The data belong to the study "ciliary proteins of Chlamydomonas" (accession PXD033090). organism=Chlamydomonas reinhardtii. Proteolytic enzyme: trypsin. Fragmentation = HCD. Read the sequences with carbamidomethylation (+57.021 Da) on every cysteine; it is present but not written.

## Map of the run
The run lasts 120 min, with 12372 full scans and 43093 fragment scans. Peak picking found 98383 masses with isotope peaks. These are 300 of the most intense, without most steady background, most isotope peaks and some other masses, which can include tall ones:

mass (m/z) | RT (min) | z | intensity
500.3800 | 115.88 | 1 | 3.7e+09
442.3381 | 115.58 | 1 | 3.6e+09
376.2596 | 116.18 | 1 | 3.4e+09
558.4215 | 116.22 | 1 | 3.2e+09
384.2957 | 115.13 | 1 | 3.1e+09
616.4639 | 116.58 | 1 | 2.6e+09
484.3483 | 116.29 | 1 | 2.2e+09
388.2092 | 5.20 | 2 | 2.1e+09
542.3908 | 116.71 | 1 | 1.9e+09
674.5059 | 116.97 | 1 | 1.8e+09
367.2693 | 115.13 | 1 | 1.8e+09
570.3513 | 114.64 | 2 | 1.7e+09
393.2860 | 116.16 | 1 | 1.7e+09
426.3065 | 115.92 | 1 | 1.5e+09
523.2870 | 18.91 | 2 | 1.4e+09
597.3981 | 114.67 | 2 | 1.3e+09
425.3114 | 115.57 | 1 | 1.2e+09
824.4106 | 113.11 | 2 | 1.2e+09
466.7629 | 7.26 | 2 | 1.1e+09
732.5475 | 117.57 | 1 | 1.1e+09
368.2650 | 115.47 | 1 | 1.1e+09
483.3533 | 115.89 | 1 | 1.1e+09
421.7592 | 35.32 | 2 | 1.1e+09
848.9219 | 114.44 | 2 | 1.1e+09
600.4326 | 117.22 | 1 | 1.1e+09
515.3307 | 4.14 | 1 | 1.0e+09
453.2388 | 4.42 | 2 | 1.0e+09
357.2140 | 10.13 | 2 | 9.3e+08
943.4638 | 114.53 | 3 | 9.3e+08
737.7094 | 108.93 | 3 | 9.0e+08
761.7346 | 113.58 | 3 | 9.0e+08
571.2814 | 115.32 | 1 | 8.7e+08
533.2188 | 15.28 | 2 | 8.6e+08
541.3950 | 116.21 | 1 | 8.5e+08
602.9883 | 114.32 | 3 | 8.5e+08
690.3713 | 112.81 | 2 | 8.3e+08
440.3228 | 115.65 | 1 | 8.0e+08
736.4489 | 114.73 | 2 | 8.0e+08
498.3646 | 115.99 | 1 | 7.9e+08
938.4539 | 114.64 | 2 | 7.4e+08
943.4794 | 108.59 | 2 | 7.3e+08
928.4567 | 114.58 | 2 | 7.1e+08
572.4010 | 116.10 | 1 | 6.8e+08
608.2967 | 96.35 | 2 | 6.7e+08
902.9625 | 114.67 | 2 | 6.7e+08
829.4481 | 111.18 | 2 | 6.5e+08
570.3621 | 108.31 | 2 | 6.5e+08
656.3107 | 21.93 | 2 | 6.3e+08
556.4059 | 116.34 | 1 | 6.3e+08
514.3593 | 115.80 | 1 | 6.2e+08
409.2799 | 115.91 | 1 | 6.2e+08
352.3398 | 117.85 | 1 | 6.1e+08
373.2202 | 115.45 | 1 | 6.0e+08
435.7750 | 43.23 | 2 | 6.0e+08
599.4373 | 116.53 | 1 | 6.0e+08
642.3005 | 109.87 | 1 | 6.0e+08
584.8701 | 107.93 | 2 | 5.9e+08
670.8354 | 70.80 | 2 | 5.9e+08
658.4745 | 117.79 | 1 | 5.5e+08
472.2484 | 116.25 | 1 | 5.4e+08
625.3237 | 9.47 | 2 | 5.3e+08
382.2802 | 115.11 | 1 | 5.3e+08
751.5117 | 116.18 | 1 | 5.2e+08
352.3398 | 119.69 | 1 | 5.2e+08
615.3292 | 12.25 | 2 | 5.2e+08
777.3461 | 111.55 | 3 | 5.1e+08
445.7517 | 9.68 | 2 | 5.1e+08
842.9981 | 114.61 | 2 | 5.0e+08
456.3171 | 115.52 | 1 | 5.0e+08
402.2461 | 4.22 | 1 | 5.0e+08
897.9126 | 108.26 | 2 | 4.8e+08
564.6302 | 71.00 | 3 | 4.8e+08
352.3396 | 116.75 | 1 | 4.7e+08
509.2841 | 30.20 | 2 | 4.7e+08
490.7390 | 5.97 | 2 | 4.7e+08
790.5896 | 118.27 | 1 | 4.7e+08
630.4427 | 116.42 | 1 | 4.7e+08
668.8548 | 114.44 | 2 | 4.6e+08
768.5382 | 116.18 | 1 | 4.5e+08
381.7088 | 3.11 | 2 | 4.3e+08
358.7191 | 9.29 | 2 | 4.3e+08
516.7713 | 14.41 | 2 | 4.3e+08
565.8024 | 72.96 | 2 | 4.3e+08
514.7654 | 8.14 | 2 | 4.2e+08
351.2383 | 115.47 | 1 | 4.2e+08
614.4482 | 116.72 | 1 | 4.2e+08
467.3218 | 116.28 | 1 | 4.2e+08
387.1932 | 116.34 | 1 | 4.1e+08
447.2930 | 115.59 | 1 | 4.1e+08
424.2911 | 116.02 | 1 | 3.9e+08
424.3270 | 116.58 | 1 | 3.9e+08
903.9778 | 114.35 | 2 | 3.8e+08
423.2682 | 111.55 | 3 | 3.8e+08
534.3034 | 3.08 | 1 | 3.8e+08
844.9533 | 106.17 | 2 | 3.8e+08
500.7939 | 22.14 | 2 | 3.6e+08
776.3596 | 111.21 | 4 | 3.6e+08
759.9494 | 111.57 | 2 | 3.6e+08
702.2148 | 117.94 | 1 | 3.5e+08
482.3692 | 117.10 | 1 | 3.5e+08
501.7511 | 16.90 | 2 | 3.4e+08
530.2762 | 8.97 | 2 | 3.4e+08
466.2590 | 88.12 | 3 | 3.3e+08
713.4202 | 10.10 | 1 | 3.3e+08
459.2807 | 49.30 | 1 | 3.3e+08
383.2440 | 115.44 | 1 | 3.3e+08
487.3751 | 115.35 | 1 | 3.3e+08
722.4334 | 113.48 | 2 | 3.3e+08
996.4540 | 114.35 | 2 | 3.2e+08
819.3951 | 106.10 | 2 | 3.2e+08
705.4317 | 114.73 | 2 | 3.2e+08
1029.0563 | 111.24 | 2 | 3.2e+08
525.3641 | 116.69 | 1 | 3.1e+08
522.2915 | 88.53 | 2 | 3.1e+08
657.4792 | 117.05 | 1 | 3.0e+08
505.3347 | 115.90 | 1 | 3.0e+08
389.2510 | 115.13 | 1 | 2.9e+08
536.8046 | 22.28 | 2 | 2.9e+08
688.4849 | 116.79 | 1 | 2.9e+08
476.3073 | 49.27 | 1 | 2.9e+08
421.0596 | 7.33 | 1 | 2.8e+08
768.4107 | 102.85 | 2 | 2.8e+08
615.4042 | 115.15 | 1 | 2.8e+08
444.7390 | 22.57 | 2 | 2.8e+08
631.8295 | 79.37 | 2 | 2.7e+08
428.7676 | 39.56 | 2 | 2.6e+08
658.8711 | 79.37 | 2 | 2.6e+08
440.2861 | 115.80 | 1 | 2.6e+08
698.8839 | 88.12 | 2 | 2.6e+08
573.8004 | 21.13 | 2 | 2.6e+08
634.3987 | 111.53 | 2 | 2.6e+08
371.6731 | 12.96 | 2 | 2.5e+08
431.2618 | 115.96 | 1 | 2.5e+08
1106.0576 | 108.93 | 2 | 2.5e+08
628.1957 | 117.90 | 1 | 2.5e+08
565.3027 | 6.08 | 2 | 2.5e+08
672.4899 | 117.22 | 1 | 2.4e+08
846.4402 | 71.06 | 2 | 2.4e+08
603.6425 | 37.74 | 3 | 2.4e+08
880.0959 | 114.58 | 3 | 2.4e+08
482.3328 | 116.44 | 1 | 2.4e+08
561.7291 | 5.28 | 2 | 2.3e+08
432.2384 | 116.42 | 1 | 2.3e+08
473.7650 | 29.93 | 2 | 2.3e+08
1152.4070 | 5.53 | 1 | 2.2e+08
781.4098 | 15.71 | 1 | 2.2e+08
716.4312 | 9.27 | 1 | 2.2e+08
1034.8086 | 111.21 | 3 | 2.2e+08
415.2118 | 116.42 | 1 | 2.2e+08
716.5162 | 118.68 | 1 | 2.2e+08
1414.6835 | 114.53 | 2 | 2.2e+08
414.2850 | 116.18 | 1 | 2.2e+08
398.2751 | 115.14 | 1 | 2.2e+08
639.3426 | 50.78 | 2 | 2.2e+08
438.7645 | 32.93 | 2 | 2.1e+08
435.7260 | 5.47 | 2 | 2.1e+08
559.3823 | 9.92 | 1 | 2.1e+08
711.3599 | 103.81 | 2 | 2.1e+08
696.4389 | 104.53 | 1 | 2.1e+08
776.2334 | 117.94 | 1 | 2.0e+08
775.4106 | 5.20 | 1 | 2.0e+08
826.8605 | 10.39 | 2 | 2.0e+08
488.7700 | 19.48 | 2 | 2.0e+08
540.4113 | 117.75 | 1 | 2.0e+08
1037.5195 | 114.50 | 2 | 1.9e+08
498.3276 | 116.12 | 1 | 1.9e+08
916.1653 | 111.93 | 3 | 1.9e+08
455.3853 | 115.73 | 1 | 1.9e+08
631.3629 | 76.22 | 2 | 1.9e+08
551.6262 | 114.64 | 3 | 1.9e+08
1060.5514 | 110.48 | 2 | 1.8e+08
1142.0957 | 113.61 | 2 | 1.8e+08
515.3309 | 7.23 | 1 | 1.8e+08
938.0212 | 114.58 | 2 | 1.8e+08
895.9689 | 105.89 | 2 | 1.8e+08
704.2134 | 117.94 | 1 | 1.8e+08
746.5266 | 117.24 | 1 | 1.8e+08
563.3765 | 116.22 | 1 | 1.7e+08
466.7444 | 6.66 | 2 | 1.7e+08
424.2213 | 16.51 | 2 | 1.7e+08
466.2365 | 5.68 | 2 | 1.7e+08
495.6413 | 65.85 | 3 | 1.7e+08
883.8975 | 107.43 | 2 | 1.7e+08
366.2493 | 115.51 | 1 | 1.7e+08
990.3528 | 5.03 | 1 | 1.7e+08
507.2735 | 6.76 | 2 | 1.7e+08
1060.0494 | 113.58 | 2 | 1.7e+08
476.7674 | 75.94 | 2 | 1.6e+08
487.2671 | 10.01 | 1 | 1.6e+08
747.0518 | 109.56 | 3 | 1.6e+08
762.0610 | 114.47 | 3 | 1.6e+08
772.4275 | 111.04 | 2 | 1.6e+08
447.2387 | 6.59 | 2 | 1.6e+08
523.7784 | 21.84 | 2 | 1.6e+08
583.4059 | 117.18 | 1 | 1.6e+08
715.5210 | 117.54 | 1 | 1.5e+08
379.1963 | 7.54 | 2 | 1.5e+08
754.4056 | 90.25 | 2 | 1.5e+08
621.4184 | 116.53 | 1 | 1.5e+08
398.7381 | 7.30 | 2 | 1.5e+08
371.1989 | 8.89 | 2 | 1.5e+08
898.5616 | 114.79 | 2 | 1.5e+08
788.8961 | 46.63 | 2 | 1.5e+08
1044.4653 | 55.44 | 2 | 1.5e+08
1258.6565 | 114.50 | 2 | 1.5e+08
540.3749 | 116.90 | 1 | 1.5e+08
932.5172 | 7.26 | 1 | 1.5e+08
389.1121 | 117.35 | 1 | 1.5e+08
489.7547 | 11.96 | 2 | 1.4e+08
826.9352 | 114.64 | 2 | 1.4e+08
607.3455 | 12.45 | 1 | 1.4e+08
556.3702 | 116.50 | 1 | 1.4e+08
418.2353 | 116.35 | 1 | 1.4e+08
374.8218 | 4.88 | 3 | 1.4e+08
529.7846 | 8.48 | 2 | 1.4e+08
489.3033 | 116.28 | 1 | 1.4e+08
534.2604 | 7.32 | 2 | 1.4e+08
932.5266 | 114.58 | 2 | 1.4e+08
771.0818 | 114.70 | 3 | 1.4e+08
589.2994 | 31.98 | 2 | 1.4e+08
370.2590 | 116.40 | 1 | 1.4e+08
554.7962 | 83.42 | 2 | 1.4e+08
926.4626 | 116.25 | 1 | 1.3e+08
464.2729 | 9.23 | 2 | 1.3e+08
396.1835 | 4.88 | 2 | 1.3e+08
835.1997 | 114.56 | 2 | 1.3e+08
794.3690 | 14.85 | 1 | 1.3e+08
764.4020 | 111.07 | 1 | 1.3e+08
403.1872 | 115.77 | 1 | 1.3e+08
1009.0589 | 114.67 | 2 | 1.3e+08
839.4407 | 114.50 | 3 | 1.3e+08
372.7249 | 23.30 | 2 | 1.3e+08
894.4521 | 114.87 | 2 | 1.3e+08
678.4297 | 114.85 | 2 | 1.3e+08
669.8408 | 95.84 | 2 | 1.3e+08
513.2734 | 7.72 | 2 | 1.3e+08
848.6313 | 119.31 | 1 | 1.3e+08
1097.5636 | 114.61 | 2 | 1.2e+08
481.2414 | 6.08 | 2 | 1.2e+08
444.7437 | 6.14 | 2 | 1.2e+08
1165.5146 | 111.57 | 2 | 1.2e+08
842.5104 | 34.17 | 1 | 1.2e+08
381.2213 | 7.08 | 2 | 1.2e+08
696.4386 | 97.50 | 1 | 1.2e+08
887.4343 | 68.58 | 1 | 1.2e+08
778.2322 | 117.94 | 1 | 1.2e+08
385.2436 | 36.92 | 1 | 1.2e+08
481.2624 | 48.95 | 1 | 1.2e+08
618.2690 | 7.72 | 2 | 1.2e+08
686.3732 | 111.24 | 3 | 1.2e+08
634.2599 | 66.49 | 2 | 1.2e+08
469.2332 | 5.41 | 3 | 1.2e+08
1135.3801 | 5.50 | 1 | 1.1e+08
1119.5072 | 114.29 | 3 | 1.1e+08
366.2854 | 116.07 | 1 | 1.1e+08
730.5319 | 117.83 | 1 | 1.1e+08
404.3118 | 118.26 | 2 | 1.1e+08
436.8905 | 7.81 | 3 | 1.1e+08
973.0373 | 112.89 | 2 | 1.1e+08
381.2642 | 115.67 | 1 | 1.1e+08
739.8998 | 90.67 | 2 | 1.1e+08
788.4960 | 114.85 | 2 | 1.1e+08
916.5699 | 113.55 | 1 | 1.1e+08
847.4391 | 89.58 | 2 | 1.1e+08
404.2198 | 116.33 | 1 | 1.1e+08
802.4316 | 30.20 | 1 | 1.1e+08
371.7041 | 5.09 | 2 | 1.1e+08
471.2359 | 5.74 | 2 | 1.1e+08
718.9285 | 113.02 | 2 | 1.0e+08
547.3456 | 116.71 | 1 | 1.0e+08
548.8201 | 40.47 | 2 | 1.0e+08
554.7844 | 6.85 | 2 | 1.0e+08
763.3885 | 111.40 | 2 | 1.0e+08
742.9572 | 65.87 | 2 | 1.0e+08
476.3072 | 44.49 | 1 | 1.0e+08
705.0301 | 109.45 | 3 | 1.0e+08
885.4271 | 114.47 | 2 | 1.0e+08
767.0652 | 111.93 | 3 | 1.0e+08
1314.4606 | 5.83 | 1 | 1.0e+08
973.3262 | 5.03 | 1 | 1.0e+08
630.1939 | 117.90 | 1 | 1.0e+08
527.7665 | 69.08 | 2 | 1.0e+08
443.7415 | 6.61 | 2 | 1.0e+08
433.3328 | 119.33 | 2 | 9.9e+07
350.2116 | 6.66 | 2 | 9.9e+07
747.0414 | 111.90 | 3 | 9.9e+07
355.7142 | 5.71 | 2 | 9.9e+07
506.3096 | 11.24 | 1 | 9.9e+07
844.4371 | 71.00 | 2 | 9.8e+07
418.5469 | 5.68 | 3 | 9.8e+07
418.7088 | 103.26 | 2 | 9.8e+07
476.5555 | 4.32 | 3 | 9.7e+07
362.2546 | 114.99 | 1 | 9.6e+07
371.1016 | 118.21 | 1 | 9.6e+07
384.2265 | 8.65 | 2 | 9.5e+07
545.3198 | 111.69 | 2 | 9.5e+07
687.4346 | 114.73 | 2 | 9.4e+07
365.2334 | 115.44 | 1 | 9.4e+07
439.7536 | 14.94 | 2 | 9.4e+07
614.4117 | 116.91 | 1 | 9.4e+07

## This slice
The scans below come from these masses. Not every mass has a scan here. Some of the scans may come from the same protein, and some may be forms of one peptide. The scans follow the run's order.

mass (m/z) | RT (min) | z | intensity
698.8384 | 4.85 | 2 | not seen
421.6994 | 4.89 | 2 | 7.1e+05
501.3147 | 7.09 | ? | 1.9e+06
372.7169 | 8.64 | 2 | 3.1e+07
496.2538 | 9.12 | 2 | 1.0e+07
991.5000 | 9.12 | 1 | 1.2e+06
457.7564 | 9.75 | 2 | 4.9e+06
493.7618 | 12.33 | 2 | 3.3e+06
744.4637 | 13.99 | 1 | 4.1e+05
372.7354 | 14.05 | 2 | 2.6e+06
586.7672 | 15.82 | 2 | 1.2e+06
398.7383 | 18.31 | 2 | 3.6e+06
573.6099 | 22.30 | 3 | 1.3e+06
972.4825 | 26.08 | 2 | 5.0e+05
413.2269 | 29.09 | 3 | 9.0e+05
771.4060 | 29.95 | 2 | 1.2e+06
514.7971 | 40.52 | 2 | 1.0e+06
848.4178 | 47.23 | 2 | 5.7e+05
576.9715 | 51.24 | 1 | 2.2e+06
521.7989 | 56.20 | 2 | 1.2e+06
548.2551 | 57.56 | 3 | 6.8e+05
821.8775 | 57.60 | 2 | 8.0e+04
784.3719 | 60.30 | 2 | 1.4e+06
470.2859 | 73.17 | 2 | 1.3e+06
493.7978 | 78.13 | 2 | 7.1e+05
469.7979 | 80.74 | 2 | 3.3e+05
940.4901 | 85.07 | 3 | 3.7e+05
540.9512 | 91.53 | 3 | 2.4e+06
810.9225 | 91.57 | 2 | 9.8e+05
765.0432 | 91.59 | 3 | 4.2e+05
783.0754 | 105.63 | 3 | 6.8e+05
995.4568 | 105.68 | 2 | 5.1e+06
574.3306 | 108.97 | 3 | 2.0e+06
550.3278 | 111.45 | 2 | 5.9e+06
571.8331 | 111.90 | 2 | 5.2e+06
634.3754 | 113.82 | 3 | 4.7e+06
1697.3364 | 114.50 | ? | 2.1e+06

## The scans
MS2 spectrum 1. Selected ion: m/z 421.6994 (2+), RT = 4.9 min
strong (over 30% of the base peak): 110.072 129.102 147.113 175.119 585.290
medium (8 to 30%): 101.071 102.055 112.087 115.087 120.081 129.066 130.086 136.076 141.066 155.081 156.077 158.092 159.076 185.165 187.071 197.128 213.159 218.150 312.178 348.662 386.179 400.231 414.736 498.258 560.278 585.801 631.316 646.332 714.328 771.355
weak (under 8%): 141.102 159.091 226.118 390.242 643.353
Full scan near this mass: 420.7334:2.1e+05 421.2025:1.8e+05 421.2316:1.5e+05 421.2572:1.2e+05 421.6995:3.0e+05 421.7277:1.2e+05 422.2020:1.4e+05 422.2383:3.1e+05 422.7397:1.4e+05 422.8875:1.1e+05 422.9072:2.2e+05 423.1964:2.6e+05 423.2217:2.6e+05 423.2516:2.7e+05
Sequence: AGESWHR, near certain
From: EF-hand domain-containing protein (CHLRE_07g334450v5, A0A2K3DK57)
Explained peaks: 101.071 [a_2], 102.055 [immonium E], 110.072 [immonium H], 112.087 [immonium R-NH3], 129.066 [b_2], 158.092 [y_1-NH3], 159.076 [internal GE-CO], 159.091 [immonium W], 175.119 [y_1], 187.071 [internal GE], 312.178 [y_2], 348.662 [y_5-H2O++], 386.179 [y_6++], 498.258 [y_3], 585.290 [y_4], 714.328 [y_5], 771.355 [y_6]

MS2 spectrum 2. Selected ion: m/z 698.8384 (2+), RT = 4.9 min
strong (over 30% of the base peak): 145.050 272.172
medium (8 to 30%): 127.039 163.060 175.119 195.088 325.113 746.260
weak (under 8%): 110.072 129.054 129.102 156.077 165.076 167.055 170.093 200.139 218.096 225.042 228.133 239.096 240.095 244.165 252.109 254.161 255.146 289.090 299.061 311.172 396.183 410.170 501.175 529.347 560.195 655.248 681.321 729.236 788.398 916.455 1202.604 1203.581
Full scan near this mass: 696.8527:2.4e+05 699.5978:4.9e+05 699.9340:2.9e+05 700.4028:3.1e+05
Sequence: GHGTGAGAGAGAGGGSVR, very likely
From: Uncharacterized protein (CHLRE_07g352500v5, A0A2K3DLD3)
Explained peaks: 110.072 [immonium H], 175.119 [y_1], 195.088 [b_2], 252.109 [b_3], 788.398 [y_10], 916.455 [y_12], 1202.604 [y_16]

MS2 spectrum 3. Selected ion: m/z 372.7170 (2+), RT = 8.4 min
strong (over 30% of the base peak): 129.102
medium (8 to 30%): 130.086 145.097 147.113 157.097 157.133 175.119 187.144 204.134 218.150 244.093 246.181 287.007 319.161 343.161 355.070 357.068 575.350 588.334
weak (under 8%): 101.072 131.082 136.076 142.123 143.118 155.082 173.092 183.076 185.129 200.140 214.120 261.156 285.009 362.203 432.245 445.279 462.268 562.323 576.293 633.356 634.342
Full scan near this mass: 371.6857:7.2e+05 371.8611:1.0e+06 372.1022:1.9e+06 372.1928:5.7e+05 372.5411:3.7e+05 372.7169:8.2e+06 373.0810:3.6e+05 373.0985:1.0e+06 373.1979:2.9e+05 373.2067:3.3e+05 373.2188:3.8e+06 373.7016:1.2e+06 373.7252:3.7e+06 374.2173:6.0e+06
Sequence: EAAAALAK, likely
From: EF-hand domain-containing protein (CHLRE_07g334450v5, A0A2K3DK57), if the peptide is right
Explained peaks: 129.102 [y_1-H2O], 130.086 [y_1-NH3], 147.113 [y_1], 173.092 [a_2], 183.076 [b_2-H2O], 200.140 [y_2-H2O], 218.150 [y_2], 343.161 [b_4]

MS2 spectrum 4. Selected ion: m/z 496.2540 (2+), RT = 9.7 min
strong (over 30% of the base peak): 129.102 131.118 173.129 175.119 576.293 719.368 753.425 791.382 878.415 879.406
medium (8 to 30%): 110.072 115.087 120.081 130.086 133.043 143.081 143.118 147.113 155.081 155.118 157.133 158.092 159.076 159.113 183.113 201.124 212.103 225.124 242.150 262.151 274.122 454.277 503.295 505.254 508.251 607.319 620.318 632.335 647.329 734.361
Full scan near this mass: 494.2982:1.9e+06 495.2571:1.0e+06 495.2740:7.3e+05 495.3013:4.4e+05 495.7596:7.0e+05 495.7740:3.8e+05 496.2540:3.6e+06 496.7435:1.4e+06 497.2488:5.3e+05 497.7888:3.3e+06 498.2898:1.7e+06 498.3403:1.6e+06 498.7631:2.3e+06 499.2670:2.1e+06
Sequence: LSGSAAAQMR, near certain
From: Uncharacterized protein (CHLRE_04g215250v5, A0A2K3DTS5)
Explained peaks: 158.092 [y_1-NH3], 173.129 [a_2], 175.119 [y_1], 183.113 [b_2-H2O], 201.124 [b_2], 505.254 [y_4], 576.293 [y_5], 647.329 [y_6], 734.361 [y_7], 791.382 [y_8], 878.415 [y_9]

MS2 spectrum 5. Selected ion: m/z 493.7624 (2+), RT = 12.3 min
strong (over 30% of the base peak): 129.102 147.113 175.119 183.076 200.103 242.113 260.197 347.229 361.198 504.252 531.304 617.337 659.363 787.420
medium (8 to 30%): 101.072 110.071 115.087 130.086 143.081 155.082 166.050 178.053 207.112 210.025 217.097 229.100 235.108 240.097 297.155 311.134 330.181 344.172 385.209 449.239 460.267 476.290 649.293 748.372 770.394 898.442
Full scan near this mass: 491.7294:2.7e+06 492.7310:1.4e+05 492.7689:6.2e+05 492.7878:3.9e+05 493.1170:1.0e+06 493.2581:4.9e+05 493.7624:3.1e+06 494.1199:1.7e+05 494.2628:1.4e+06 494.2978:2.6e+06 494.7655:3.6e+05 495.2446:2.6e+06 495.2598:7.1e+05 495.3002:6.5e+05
Sequence: AQQQAVWR, near certain
From: Uncharacterized protein (CHLRE_04g215250v5, A0A2K3DTS5)
Explained peaks: 101.072 [immonium Q], 175.119 [y_1], 183.076 [b_2-NH3], 200.103 [b_2], 311.134 [b_3-NH3], 330.181 [y_5++], 344.172 [y_2-NH3], 361.198 [y_2], 460.267 [y_3], 531.304 [y_4], 659.363 [y_5], 770.394 [y_6-NH3], 787.420 [y_6]

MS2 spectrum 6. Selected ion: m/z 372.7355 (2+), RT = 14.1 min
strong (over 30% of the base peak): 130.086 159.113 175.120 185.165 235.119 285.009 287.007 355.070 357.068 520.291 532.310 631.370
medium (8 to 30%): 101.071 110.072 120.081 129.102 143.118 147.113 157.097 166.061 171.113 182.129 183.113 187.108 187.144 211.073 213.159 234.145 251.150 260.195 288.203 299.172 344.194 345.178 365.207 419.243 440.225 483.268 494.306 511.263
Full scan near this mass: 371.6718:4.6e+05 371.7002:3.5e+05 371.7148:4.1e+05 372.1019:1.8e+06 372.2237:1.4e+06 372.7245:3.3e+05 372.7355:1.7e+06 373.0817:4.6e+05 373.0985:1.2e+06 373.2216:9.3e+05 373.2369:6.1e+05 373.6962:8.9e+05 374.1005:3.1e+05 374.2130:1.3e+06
Sequence: LVGLQSK, near certain
From: Uncharacterized protein (CHLRE_04g215250v5, A0A2K3DTS5)
Explained peaks: 101.071 [immonium Q], 129.102 [y_1-H2O], 130.086 [y_1-NH3], 147.113 [y_1], 185.165 [a_2], 213.159 [b_2], 234.145 [y_2], 299.172 [internal GLQ], 344.194 [y_3-H2O], 345.178 [y_3-NH3], 532.310 [y_5], 631.370 [y_6]

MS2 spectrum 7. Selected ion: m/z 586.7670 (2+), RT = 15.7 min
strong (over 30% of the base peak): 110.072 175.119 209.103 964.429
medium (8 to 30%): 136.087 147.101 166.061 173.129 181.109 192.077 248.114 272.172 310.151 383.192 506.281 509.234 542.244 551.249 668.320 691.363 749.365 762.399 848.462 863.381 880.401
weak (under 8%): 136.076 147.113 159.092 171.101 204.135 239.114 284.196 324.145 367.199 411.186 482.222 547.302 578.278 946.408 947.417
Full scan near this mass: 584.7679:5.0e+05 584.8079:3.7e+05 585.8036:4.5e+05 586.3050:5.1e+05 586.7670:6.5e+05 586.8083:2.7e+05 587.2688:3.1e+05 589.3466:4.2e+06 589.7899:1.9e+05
Sequence: AHTCLNWDR, near certain
From: Uncharacterized protein (CHLRE_04g215250v5, A0A2K3DTS5)
Explained peaks: 110.072 [immonium H], 159.092 [immonium W], 175.119 [y_1], 181.109 [a_2], 209.103 [b_2], 239.114 [internal HT], 310.151 [b_3], 542.244 [y_8-H2O++], 551.249 [y_8++], 863.381 [y_6], 964.429 [y_7]

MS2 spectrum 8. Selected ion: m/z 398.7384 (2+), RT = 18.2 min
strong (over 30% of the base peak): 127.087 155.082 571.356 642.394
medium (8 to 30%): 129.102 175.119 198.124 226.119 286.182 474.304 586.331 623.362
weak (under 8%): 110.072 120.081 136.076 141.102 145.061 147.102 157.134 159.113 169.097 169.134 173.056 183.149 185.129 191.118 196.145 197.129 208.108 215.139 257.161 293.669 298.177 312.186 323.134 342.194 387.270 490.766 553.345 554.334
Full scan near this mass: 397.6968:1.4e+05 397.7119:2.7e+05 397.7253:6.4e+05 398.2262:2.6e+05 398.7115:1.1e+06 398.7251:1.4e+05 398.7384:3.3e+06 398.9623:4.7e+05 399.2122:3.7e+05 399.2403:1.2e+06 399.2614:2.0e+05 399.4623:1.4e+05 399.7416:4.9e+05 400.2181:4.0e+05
Sequence: GPAPSLVR, near certain
From: Uncharacterized protein (CHLRE_04g215250v5, A0A2K3DTS5)
Explained peaks: 127.087 [a_2], 141.102 [internal PA-CO], 155.082 [b_2], 169.097 [internal PA], 175.119 [y_1], 198.124 [a_3], 208.108 [b_3-H2O], 226.119 [b_3], 257.161 [y_2-NH3], 286.182 [y_5++], 298.177 [internal PSL], 387.270 [y_3], 474.304 [y_4], 553.345 [y_5-H2O], 554.334 [y_5-NH3], 571.356 [y_5], 642.394 [y_6]

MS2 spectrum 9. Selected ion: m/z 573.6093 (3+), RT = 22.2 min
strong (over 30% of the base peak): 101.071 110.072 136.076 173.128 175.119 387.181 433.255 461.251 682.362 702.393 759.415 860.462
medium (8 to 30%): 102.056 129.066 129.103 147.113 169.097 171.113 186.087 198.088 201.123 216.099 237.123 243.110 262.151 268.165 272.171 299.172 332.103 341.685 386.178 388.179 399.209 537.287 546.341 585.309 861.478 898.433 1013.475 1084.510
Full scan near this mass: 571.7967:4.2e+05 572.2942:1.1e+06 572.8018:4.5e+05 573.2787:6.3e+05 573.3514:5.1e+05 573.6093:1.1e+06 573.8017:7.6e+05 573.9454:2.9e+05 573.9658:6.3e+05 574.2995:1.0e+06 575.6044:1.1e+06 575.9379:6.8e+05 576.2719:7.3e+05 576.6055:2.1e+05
Sequence: LGQATYADSEPSVHSR isolated at M+1, near certain
From: Uncharacterized protein (CHLRE_04g215250v5, A0A2K3DTS5)
Explained peaks: 101.071 [immonium Q], 102.056 [immonium E], 110.072 [immonium H], 136.076 [immonium Y], 171.113 [b_2], 175.119 [y_1], 262.151 [y_2], 299.172 [b_3], 341.685 [y_6++], 399.209 [y_3], 585.309 [y_5], 682.362 [y_6], 898.433 [y_8], 1013.475 [y_9], 1084.510 [y_10]

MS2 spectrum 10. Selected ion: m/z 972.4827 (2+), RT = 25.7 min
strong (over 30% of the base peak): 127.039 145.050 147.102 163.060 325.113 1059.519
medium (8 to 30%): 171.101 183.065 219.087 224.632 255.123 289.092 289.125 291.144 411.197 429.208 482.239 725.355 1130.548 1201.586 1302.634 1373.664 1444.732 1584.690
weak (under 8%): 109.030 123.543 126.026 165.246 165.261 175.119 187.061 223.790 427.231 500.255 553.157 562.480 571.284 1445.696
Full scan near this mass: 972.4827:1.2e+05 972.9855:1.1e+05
Sequence: GSAAAAAAATAAPANTGASASQR, very likely
From: Uncharacterized protein (CHLRE_04g215250v5, A0A2K3DTS5)
Explained peaks: 175.119 [y_1], 411.197 [b_6-H2O], 429.208 [b_6], 482.239 [b_7-H2O], 500.255 [b_7], 571.284 [b_8], 725.355 [b_10-H2O], 1059.519 [y_11], 1130.548 [y_12], 1201.586 [y_13], 1302.634 [y_14], 1373.664 [y_15], 1444.732 [y_16]

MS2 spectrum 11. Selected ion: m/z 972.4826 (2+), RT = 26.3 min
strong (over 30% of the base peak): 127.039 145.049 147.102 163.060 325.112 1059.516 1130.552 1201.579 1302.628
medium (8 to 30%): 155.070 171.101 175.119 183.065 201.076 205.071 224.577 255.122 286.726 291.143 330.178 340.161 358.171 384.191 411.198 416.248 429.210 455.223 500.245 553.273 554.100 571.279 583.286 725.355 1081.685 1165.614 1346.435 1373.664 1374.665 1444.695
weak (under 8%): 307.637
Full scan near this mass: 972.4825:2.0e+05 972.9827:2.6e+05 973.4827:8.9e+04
Same precursor as scan 10. The peaks in common include that scan's b_7, b_8, y_1, y_11, y_12, y_13, y_14 and y_15.
Sequence: GSAAAAAAATAAPANTGASASQR, very likely
From: Uncharacterized protein (CHLRE_04g215250v5, A0A2K3DTS5)
Explained peaks: 175.119 [y_1], 330.178 [a_5], 340.161 [b_5-H2O], 358.171 [b_5], 411.198 [b_6-H2O], 429.210 [b_6], 500.245 [b_7], 553.273 [b_8-H2O], 571.279 [b_8], 725.355 [b_10-H2O], 1059.516 [y_11], 1130.552 [y_12], 1201.579 [y_13], 1302.628 [y_14], 1373.664 [y_15], 1374.665 [y_15 isotope], 1444.695 [y_16]

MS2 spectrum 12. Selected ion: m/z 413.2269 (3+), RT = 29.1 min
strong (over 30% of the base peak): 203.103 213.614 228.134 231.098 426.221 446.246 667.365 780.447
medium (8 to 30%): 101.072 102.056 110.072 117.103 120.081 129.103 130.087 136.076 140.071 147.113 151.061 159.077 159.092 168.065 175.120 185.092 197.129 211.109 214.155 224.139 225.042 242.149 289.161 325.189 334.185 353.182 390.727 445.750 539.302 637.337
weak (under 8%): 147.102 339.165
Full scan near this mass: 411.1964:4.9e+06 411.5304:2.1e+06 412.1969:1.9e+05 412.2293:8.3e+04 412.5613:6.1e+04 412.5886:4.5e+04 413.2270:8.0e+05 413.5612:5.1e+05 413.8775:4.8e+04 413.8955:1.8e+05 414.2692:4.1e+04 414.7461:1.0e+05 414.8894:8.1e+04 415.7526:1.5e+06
Sequence: TEVQLGALHGGR, near certain
From: Uncharacterized protein (CHLRE_04g215250v5, A0A2K3DTS5)
Explained peaks: 101.072 [immonium Q], 102.056 [immonium E], 110.072 [immonium H], 175.120 [y_1], 203.103 [a_2], 213.614 [y_4++], 214.155 [internal QL-CO], 228.134 [internal VQ], 231.098 [b_2], 242.149 [internal QL], 289.161 [y_3], 334.185 [y_7++], 390.727 [y_8++], 426.221 [y_4], 446.246 [y_9-NH3++], 539.302 [y_5], 667.365 [y_7], 780.447 [y_8]

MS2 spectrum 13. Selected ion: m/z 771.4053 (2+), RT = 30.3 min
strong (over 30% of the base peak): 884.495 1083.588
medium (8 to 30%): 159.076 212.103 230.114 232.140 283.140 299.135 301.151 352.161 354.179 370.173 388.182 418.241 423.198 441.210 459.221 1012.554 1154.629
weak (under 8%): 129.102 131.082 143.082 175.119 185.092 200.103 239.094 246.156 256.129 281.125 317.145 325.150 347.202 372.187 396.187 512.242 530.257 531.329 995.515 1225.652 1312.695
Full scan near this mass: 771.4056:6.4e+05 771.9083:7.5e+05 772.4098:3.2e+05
Sequence: SAASAAAQPQQLATAR, near certain
From: Uncharacterized protein (CHLRE_04g215250v5, A0A2K3DTS5)
Explained peaks: 131.082 [a_2], 143.082 [internal AA], 159.076 [b_2], 175.119 [y_1], 200.103 [internal AQ], 212.103 [b_3-H2O], 230.114 [b_3], 246.156 [y_2], 299.135 [b_4-H2O], 301.151 [internal AASA], 317.145 [b_4], 347.202 [y_3], 354.179 [internal QPQ], 370.173 [b_5-H2O], 388.182 [b_5], 418.241 [y_4], 441.210 [b_6-H2O], 459.221 [b_6], 512.242 [b_7-H2O], 530.257 [b_7], 531.329 [y_5], 884.495 [y_8], 1012.554 [y_9], 1083.588 [y_10], 1154.629 [y_11], 1312.695 [y_13]

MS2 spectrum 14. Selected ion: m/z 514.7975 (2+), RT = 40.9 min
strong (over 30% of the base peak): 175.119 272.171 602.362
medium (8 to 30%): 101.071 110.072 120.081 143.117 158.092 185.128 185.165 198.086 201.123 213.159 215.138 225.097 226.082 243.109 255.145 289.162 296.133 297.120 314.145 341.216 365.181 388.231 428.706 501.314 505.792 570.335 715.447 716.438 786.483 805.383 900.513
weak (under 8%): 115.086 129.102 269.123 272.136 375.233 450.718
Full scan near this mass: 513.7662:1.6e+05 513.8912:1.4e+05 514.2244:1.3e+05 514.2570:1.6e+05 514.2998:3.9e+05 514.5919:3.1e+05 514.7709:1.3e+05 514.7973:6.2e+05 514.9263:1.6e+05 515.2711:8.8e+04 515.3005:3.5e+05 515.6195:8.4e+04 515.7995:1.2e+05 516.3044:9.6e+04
Sequence: QNALTLVNR, near certain
From: Uncharacterized protein (CHLRE_04g215250v5, A0A2K3DTS5)
Explained peaks: 101.071 [a_1], 158.092 [y_1-NH3], 175.119 [y_1], 185.128 [internal AL], 185.165 [internal LV-CO], 213.159 [internal LV], 215.138 [internal LT], 225.097 [b_2-H2O], 226.082 [b_2-NH3], 243.109 [b_2], 272.136 [y_2-NH3], 289.162 [y_2], 296.133 [b_3-H2O], 297.120 [b_3-NH3], 314.145 [b_3], 388.231 [y_3], 501.314 [y_4], 505.792 [precursor-H2O++], 602.362 [y_5], 715.447 [y_6], 786.483 [y_7]

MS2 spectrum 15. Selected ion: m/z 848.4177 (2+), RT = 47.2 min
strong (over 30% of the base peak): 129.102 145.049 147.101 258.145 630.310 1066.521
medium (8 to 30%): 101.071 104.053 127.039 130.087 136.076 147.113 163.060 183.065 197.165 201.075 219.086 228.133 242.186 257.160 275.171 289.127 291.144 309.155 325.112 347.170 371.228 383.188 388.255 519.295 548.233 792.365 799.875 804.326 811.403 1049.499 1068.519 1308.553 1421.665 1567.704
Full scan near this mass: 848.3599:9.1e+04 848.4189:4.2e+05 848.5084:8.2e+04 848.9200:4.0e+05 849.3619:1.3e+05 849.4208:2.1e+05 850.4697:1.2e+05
Sequence: KLEGSDPGTYEMIQK, near certain
From: Cilia- and flagella-associated protein 58 (CFAP58, A8HUA1)
Explained peaks: 101.071 [immonium Q], 104.053 [immonium M], 129.102 [y_1-H2O], 130.087 [y_1-NH3], 136.076 [immonium Y], 147.113 [y_1], 242.186 [b_2], 257.160 [y_2-H2O], 258.145 [y_2-NH3], 275.171 [y_2], 371.228 [b_3], 388.255 [y_3], 519.295 [y_4], 548.233 [internal PGTYE], 630.310 [b_6], 811.403 [y_6], 1049.499 [y_9-NH3], 1066.521 [y_9], 1421.665 [b_13]

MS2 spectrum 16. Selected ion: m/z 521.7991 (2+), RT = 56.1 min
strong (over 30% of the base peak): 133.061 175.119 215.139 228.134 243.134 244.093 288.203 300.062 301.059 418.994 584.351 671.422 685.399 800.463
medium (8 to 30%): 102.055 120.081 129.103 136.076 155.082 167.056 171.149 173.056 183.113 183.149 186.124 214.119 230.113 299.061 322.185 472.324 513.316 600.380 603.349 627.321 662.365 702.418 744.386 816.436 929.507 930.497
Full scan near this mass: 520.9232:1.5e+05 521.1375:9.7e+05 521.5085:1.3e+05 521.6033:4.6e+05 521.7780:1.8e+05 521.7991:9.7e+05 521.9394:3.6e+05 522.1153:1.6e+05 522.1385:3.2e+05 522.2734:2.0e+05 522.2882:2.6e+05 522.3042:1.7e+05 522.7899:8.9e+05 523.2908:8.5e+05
Sequence: LEEAQALLR, near certain
From: Uncharacterized protein (CHLRE_04g215250v5, A0A2K3DTS5)
Explained peaks: 102.055 [immonium E], 175.119 [y_1], 215.139 [a_2], 243.134 [b_2], 288.203 [y_2], 472.324 [y_4], 600.380 [y_5], 671.422 [y_6], 800.463 [y_7], 929.507 [y_8]

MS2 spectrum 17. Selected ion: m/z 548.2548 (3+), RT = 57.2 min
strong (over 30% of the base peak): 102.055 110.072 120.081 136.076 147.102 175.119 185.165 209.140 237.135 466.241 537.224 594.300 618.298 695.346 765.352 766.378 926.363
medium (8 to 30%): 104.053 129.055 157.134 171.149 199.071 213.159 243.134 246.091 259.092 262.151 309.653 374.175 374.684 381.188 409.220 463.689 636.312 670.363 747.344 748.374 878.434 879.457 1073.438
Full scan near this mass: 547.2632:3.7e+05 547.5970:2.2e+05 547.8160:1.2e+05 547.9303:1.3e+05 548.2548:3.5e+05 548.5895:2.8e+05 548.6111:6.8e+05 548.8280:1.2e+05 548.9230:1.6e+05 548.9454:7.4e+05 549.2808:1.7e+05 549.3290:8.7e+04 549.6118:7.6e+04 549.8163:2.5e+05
Sequence: VLEEVFGCHEHMR, very likely
From: Uncharacterized protein (CHLRE_04g215250v5, A0A2K3DTS5)
Explained peaks: 102.055 [immonium E], 104.053 [immonium M], 110.072 [immonium H], 120.081 [immonium F], 175.119 [y_1], 185.165 [a_2], 213.159 [b_2], 463.689 [y_7++], 537.224 [y_8++], 926.363 [y_7], 1073.438 [y_8]
Probably mixed in: HVSGPASELATQGFSR (3+), giving 237.135 [b_2], 262.151 [y_2], 381.188 [b_4], 409.220 [y_3], 466.241 [y_4], 594.300 [y_5], 636.312 [b_7], 695.346 [y_6], 765.352 [b_8], 766.378 [y_7], 878.434 [b_9]

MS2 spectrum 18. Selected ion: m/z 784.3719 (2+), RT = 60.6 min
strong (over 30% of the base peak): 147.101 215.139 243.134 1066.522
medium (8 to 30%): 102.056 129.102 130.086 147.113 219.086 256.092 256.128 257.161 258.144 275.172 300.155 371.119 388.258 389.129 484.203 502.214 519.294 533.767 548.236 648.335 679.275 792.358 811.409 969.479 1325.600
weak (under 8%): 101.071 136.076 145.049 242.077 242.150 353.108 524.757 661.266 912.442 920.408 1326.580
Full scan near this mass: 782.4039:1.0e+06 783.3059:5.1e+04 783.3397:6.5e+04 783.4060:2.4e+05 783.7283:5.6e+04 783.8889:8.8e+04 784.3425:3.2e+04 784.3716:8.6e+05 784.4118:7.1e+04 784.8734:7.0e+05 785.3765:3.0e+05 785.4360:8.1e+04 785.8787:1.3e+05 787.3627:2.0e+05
Relative to scan 15, the neutral mass is about 128.09 Da lighter. Shared peaks include that scan's y_1, y_2, y_3, y_4, y_6 and y_9. Shifted by that mass: that scan's b_3 to 243.134 (b_2 here), b_6 to 502.214 (b_5 here).
Sequence: LEGSDPGTYEMIQK, near certain
From: Cilia- and flagella-associated protein 58 (CFAP58, A8HUA1)
Explained peaks: 101.071 [immonium Q], 102.056 [immonium E], 129.102 [y_1-H2O], 130.086 [y_1-NH3], 136.076 [immonium Y], 147.113 [y_1], 215.139 [a_2], 242.150 [internal IQ], 243.134 [b_2], 256.128 [internal PGT], 257.161 [y_2-H2O], 258.144 [y_2-NH3], 275.172 [y_2], 300.155 [b_3], 388.258 [y_3], 389.129 [internal EGSD], 484.203 [b_5-H2O], 502.214 [b_5], 519.294 [y_4], 524.757 [y_9-H2O++], 533.767 [y_9++], 548.236 [internal PGTYE], 648.335 [y_5], 679.275 [internal PGTYEM], 811.409 [y_6], 912.442 [y_7], 920.408 [b_9], 969.479 [y_8], 1066.522 [y_9], 1325.600 [y_12]

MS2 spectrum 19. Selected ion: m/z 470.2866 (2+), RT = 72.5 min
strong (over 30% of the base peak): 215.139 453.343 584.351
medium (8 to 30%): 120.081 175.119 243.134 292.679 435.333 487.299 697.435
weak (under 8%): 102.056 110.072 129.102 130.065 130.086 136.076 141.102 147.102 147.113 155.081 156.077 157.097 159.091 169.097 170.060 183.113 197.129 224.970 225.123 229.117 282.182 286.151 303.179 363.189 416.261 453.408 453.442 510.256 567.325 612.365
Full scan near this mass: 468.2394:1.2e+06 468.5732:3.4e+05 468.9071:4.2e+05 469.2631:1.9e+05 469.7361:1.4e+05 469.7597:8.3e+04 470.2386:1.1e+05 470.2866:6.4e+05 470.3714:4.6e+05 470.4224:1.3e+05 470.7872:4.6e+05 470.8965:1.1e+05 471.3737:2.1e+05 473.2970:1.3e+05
Sequence: ELLPALQR, near certain
From: Uncharacterized protein (CHLRE_04g215250v5, A0A2K3DTS5)
Explained peaks: 102.056 [a_1], 141.102 [internal PA-CO], 169.097 [internal PA], 175.119 [y_1], 215.139 [a_2], 225.123 [b_2-H2O], 243.134 [b_2], 282.182 [internal LPA], 286.151 [y_2-NH3], 292.679 [y_5++], 303.179 [y_2], 416.261 [y_3], 487.299 [y_4], 567.325 [y_5-NH3], 584.351 [y_5], 697.435 [y_6]

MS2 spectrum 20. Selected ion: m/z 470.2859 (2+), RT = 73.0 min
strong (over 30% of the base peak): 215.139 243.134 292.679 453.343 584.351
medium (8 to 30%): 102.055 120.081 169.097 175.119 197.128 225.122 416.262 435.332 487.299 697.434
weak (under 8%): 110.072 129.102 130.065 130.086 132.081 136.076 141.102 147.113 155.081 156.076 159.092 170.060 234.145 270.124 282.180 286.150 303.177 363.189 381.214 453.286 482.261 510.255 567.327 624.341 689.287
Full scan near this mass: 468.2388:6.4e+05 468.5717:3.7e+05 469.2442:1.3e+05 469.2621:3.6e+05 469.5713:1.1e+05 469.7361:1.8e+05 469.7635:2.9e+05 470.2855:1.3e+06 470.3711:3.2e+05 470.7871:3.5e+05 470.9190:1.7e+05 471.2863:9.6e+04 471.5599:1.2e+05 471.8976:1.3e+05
Same precursor as scan 19. The peaks in common include scan 19's b_2, y_1, y_2, y_3, y_4, y_5, y_5++ and y_6.
Sequence: ELLPALQR, near certain
From: Uncharacterized protein (CHLRE_04g215250v5, A0A2K3DTS5)
Explained peaks: 102.055 [a_1], 141.102 [internal PA-CO], 169.097 [internal PA], 175.119 [y_1], 215.139 [a_2], 225.122 [b_2-H2O], 243.134 [b_2], 282.180 [internal LPA], 286.150 [y_2-NH3], 292.679 [y_5++], 303.177 [y_2], 416.262 [y_3], 487.299 [y_4], 567.327 [y_5-NH3], 584.351 [y_5], 697.434 [y_6]

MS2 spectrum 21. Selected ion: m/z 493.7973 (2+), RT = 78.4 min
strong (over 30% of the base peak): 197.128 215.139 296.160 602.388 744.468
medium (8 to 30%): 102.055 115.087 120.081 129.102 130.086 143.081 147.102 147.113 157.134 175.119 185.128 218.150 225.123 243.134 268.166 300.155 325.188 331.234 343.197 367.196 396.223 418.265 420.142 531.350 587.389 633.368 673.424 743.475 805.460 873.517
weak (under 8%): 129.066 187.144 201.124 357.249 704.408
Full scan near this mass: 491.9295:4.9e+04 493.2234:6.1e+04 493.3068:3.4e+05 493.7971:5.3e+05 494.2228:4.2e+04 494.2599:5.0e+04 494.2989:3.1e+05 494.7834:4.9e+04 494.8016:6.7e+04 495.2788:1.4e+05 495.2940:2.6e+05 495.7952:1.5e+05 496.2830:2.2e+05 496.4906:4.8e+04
Sequence: ELAAALSLAK, near certain
From: Uncharacterized protein (CHLRE_04g215250v5, A0A2K3DTS5)
Explained peaks: 102.055 [a_1], 115.087 [internal AA-CO], 129.102 [y_1-H2O], 130.086 [y_1-NH3], 143.081 [internal AA], 147.113 [y_1], 157.134 [internal LA-CO], 185.128 [internal LA], 201.124 [y_2-NH3], 215.139 [a_2], 218.150 [y_2], 225.123 [b_2-H2O], 243.134 [b_2], 296.160 [b_3-H2O], 331.234 [y_3], 343.197 [internal AALS], 367.196 [b_4-H2O], 418.265 [y_4], 531.350 [y_5], 602.388 [y_6], 673.424 [y_7], 744.468 [y_8]

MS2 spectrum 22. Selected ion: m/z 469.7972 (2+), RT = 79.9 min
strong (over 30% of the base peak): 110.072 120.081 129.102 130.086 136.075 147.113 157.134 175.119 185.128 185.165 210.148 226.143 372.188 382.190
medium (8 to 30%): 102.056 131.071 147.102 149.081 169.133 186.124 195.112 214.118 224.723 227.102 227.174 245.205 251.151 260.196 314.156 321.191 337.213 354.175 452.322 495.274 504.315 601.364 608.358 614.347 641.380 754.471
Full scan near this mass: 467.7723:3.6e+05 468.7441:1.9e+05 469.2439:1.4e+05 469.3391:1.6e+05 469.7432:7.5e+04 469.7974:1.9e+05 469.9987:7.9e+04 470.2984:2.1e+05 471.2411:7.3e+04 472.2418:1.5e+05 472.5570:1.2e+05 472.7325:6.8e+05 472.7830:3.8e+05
Sequence: ALLHMLLK, very likely
From: Uncharacterized protein (CHLRE_04g215250v5, A0A2K3DTS5)
Explained peaks: 110.072 [immonium H], 129.102 [y_1-H2O], 130.086 [y_1-NH3], 147.113 [y_1], 157.134 [a_2], 185.128 [b_2], 260.196 [y_2], 321.191 [y_5++], 382.190 [internal LHM], 495.274 [internal LLHM], 504.315 [y_4], 641.380 [y_5], 754.471 [y_6]

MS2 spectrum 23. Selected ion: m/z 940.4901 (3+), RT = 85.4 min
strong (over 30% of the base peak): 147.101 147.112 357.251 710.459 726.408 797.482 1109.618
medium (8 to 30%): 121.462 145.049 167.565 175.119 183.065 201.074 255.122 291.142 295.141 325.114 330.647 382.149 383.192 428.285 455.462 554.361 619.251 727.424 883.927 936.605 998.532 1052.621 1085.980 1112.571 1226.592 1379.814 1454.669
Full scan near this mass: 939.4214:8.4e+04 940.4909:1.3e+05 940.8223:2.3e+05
Sequence: KLAGLAGVSPSAGPASGGGGGGGGGGGTGPGSAPLK isolated at M+1, very likely
From: Uncharacterized protein (CHLRE_04g215250v5, A0A2K3DTS5)
Explained peaks: 147.112 [y_1], 357.251 [y_3], 428.285 [y_4], 554.361 [b_6], 710.459 [b_8], 726.408 [y_8], 797.482 [b_9], 883.927 [y_24++], 998.532 [y_12], 1052.621 [b_12], 1109.618 [b_13], 1112.571 [y_14], 1226.592 [y_16]

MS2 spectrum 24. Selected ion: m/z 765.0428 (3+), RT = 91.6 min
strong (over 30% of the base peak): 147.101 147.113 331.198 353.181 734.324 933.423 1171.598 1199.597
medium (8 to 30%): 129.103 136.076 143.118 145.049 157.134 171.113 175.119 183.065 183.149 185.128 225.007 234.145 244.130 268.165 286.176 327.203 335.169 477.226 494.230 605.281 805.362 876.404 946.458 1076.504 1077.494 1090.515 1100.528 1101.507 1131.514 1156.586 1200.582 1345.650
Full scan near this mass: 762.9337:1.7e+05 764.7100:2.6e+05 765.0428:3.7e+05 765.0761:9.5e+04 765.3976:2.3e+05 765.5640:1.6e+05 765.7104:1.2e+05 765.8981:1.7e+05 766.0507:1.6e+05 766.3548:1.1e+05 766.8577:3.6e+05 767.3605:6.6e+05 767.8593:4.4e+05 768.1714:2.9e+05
Sequence: AVPGPTPPEGGGSAALGAAEQACAR isolated at M+1, very likely
From: Uncharacterized protein (CHLRE_04g215250v5, A0A2K3DTS5)
Explained peaks: 143.118 [a_2], 171.113 [b_2], 175.119 [y_1], 268.165 [b_3], 353.181 [internal PGPT], 477.226 [y_4], 605.281 [y_5], 734.324 [y_6], 805.362 [y_7], 876.404 [y_8], 933.423 [y_9], 1100.528 [y_11-NH3]

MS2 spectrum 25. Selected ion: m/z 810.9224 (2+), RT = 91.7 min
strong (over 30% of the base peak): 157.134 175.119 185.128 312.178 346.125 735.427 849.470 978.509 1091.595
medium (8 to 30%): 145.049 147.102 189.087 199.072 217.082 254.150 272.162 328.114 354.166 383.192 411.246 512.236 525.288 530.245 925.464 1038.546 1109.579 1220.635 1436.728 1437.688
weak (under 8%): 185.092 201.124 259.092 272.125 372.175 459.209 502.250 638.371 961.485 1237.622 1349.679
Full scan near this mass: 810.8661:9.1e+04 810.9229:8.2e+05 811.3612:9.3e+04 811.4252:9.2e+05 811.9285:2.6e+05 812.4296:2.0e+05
Sequence: ALSEELENPLNVHR, near certain
From: Cilia- and flagella-associated protein 58 (CFAP58, A8HUA1)
Explained peaks: 157.134 [a_2], 175.119 [y_1], 185.128 [b_2], 189.087 [internal SE-CO], 199.072 [internal SE-H2O], 201.124 [internal LS], 217.082 [internal SE], 254.150 [b_3-H2O], 259.092 [internal EE], 272.162 [b_3], 312.178 [y_2], 328.114 [internal SEE-H2O], 346.125 [internal SEE], 354.166 [internal EEL-H2O], 372.175 [internal EEL], 383.192 [b_4-H2O], 411.246 [y_3], 459.209 [internal LSEE], 502.250 [a_5], 512.236 [b_5-H2O], 525.288 [y_4], 530.245 [b_5], 638.371 [y_5], 735.427 [y_6], 849.470 [y_7], 961.485 [y_8-NH3], 978.509 [y_8], 1091.595 [y_9], 1220.635 [y_10], 1349.679 [y_11]

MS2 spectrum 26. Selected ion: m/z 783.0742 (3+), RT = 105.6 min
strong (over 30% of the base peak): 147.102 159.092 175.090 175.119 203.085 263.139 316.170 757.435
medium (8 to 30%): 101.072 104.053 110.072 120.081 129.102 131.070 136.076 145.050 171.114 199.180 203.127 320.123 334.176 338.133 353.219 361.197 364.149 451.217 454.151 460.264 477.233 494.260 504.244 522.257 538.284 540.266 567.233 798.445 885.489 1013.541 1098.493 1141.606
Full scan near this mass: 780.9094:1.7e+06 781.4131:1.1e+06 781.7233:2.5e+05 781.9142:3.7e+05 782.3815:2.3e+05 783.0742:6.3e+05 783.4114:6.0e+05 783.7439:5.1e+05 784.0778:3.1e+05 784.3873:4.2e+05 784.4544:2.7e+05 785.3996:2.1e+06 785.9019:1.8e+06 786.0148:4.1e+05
Sequence: MALLQQQHQQQQQPSLVWR, near certain
From: EF-hand domain-containing protein (CHLRE_07g334450v5, A0A2K3DK57)
Explained peaks: 101.072 [immonium Q], 104.053 [immonium M], 110.072 [immonium H], 159.092 [immonium W], 175.090 [a_2], 175.119 [y_1], 203.085 [b_2], 316.170 [b_3], 361.197 [y_2], 460.264 [y_3], 757.435 [y_6], 885.489 [y_7], 1013.541 [y_8], 1141.606 [y_9]

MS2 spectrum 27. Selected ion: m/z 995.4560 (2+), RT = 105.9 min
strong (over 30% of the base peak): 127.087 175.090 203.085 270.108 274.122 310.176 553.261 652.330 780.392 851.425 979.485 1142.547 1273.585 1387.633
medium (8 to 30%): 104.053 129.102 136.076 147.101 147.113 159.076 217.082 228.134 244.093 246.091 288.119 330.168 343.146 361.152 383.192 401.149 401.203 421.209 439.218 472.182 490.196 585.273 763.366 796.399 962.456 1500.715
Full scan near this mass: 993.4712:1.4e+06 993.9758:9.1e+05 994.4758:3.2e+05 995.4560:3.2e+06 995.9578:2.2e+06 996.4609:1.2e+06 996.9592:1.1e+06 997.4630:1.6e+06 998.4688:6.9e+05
Sequence: AMASELNMYQAQVNEYK, near certain
From: Cilia- and flagella-associated protein 58 (CFAP58, A8HUA1)
Explained peaks: 104.053 [immonium M], 129.102 [y_1-H2O], 136.076 [immonium Y], 147.113 [y_1], 159.076 [internal AS], 175.090 [a_2], 203.085 [b_2], 217.082 [internal SE], 228.134 [internal LN], 244.093 [internal NE], 246.091 [internal NM], 270.108 [internal ASE-H2O], 274.122 [b_3], 288.119 [internal ASE], 310.176 [y_2], 330.168 [internal SEL], 343.146 [b_4-H2O], 361.152 [b_4], 401.203 [internal ASEL], 421.209 [y_3-H2O], 439.218 [y_3], 472.182 [b_5-H2O], 490.196 [b_5], 553.261 [y_4], 585.273 [b_6-H2O], 652.330 [y_5], 763.366 [y_6-NH3], 780.392 [y_6], 851.425 [y_7], 962.456 [y_8-NH3], 979.485 [y_8], 1142.547 [y_9], 1273.585 [y_10], 1387.633 [y_11], 1500.715 [y_12]

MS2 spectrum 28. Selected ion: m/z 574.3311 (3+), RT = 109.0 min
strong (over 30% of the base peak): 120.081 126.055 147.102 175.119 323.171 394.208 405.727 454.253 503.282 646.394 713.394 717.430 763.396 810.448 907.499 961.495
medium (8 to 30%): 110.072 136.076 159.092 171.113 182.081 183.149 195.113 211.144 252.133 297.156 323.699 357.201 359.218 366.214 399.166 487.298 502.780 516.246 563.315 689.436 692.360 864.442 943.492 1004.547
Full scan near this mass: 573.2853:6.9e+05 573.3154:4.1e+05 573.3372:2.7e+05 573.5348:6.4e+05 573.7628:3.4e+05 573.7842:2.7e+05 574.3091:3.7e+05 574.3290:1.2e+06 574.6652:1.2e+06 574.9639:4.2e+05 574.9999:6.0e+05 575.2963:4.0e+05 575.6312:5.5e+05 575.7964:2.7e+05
Sequence: PLLPPGAAPPPPEVAAAR, very likely
From: Uncharacterized protein (CHLRE_04g215250v5, A0A2K3DTS5)
Explained peaks: 171.113 [internal VA], 175.119 [y_1], 183.149 [a_2], 195.113 [internal PP], 211.144 [b_2], 252.133 [internal PPG], 297.156 [internal PGAA], 323.171 [internal PPGA], 357.201 [y_7++], 394.208 [internal PPGAA], 405.727 [y_8++], 454.253 [y_9++], 487.298 [y_5], 502.780 [y_10++], 503.282 [y_10++ isotope], 646.394 [b_7], 689.436 [a_8], 713.394 [y_7], 717.430 [b_8], 810.448 [y_8], 907.499 [y_9], 1004.547 [y_10]

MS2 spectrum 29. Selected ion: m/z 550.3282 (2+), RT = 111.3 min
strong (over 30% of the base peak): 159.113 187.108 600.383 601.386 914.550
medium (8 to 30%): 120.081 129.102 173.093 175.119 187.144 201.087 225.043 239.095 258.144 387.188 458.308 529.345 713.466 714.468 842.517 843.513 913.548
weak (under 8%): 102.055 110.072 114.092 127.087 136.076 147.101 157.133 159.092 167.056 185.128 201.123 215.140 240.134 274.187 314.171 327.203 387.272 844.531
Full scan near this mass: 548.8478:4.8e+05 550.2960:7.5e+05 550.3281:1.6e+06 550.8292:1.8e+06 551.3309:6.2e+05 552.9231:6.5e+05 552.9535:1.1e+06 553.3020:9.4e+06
Sequence: SVAEIAAALVR, near certain
From: Uncharacterized protein (CHLRE_04g215250v5, A0A2K3DTS5)
Explained peaks: 102.055 [immonium E], 157.133 [internal IA-CO], 159.113 [a_2], 173.093 [internal AE-CO], 175.119 [y_1], 185.128 [internal IA], 187.108 [b_2], 201.087 [internal AE], 240.134 [b_3-H2O], 258.144 [b_3], 274.187 [y_2], 314.171 [internal AEI], 327.203 [internal IAAA], 387.188 [b_4], 387.272 [y_3], 458.308 [y_4], 529.345 [y_5], 600.383 [y_6], 713.466 [y_7], 842.517 [y_8], 913.548 [y_9]

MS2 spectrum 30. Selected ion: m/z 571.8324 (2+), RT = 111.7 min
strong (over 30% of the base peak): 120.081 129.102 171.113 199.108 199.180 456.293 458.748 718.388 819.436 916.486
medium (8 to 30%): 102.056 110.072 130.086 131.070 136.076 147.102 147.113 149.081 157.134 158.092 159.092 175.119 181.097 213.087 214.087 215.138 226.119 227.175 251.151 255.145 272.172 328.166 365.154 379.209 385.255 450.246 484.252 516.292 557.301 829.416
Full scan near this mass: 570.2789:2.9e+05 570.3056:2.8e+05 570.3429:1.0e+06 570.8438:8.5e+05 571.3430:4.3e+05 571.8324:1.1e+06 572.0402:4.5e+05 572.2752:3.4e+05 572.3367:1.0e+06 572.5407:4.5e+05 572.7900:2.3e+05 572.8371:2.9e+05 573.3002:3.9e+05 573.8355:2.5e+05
Sequence: LLPTFDALPR, near certain
From: Uncharacterized protein (CHLRE_04g215250v5, A0A2K3DTS5)
Explained peaks: 120.081 [immonium F], 158.092 [y_1-NH3], 171.113 [internal PT-CO], 175.119 [y_1], 181.097 [internal PT-H2O], 199.108 [internal PT], 199.180 [a_2], 227.175 [b_2], 255.145 [y_2-NH3], 272.172 [y_2], 385.255 [y_3], 456.293 [y_4], 458.748 [y_8++], 718.388 [y_6], 819.436 [y_7], 916.486 [y_8]

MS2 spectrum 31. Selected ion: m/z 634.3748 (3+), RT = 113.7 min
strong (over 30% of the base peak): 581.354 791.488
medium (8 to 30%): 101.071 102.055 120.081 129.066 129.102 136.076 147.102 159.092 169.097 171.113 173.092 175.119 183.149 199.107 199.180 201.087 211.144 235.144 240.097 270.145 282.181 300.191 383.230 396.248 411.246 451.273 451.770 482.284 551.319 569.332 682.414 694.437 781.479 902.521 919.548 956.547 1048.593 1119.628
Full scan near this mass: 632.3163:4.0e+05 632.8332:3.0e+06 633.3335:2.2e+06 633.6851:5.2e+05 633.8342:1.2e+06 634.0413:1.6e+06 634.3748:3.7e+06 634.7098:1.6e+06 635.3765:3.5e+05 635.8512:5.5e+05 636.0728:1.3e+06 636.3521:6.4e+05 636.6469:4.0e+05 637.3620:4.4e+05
Sequence: TPALSVIVAEQPLVAHVR isolated at M+1, near certain
From: Uncharacterized protein (CHLRE_04g215250v5, A0A2K3DTS5)
Explained peaks: 101.071 [immonium Q], 102.055 [immonium E], 169.097 [internal PA], 171.113 [a_2], 173.092 [internal AE-CO], 175.119 [y_1], 183.149 [internal PL-CO], 199.107 [b_2], 201.087 [internal AE], 211.144 [internal PL], 270.145 [b_3], 282.181 [internal PAL], 300.191 [internal LSV], 383.230 [b_4], 396.248 [y_7++], 411.246 [y_3], 482.284 [y_4], 551.319 [b_6-H2O], 569.332 [b_6], 581.354 [y_5], 682.414 [b_7], 694.437 [y_6], 781.479 [b_8], 791.488 [y_7], 902.521 [y_8-NH3], 919.548 [y_8], 1048.593 [y_9], 1119.628 [y_10]

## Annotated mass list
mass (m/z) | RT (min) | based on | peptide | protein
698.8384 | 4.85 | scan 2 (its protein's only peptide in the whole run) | GHGTGAGAGAGAGGGSVR | Uncharacterized protein (A0A2K3DLD3) (rests on one peptide)
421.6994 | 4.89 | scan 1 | AGESWHR | EF-hand domain-containing protein (A0A2K3DK57)
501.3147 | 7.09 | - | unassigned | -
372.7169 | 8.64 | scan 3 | EAAAALAK (uncertain) | EF-hand domain-containing protein (A0A2K3DK57), if the peptide is right
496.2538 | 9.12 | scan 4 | LSGSAAAQMR | Uncharacterized protein (A0A2K3DTS5)
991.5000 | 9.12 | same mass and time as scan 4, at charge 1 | LSGSAAAQMR | Uncharacterized protein (A0A2K3DTS5)
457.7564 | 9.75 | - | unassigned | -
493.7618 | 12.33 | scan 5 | AQQQAVWR | Uncharacterized protein (A0A2K3DTS5)
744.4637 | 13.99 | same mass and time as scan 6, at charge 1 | LVGLQSK | Uncharacterized protein (A0A2K3DTS5)
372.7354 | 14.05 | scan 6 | LVGLQSK | Uncharacterized protein (A0A2K3DTS5)
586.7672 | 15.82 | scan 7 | AHTCLNWDR | Uncharacterized protein (A0A2K3DTS5)
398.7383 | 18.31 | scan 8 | GPAPSLVR | Uncharacterized protein (A0A2K3DTS5)
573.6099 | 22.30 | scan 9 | LGQATYADSEPSVHSR isolated at M+1 | Uncharacterized protein (A0A2K3DTS5)
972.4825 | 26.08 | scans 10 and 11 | GSAAAAAAATAAPANTGASASQR | Uncharacterized protein (A0A2K3DTS5)
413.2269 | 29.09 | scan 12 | TEVQLGALHGGR | Uncharacterized protein (A0A2K3DTS5)
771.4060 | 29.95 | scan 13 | SAASAAAQPQQLATAR | Uncharacterized protein (A0A2K3DTS5)
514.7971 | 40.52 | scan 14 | QNALTLVNR | Uncharacterized protein (A0A2K3DTS5)
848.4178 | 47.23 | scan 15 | KLEGSDPGTYEMIQK | CFAP58
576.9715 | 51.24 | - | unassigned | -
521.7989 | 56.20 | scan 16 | LEEAQALLR | Uncharacterized protein (A0A2K3DTS5)
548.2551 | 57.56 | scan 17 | VLEEVFGCHEHMR | Uncharacterized protein (A0A2K3DTS5)
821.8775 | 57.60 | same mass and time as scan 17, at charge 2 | VLEEVFGCHEHMR | Uncharacterized protein (A0A2K3DTS5)
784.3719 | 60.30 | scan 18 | LEGSDPGTYEMIQK | CFAP58
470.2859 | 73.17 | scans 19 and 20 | ELLPALQR | Uncharacterized protein (A0A2K3DTS5)
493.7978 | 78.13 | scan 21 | ELAAALSLAK | Uncharacterized protein (A0A2K3DTS5)
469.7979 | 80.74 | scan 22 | ALLHMLLK | Uncharacterized protein (A0A2K3DTS5)
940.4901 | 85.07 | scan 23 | KLAGLAGVSPSAGPASGGGGGGGGGGGTGPGSAPLK isolated at M+1 | Uncharacterized protein (A0A2K3DTS5)
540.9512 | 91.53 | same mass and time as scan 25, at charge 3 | ALSEELENPLNVHR | CFAP58
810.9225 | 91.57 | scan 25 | ALSEELENPLNVHR | CFAP58
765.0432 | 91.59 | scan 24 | AVPGPTPPEGGGSAALGAAEQACAR isolated at M+1 | Uncharacterized protein (A0A2K3DTS5)
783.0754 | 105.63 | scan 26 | MALLQQQHQQQQQPSLVWR | EF-hand domain-containing protein (A0A2K3DK57)
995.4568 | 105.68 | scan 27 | AMASELNMYQAQVNEYK | CFAP58
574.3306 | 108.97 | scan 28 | PLLPPGAAPPPPEVAAAR | Uncharacterized protein (A0A2K3DTS5)
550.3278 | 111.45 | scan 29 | SVAEIAAALVR | Uncharacterized protein (A0A2K3DTS5)
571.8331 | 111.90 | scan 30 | LLPTFDALPR | Uncharacterized protein (A0A2K3DTS5)
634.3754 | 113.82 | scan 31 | TPALSVIVAEQPLVAHVR isolated at M+1 | Uncharacterized protein (A0A2K3DTS5)
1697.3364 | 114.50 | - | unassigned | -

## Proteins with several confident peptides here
- Scans 1 and 26: 2 peptides of EF-hand domain-containing protein (CHLRE_07g334450v5, A0A2K3DK57). These scans cover residues 384-402 and 707-713 of its 1902 residues. Scan 3 may belong here too.
- Scans 4, 5, 6, 7, 8, 9, 10, 11, 12, 13, 14, 16, 17, 19, 20, 21, 22, 23, 24, 28, 29, 30 and 31: 21 peptides of Uncharacterized protein (CHLRE_04g215250v5, A0A2K3DTS5). These scans cover residues 66-74, 144-177, 256-265, 434-469, 473-488, 666-673, 738-745, 1042-1064, 1074-1090, 1405-1422, 1454-1463, 1610-1620, 1844-1851, 1864-1875, 1891-1915, 1924-1932, 1968-1980 and 2008-2024 of its 2462 residues.
- Scans 15, 18, 25 and 27: 4 peptides of Cilia- and flagella-associated protein 58 (CFAP58, A8HUA1). These scans cover residues 688-701, 704-718 and 782-798 of its 863 residues.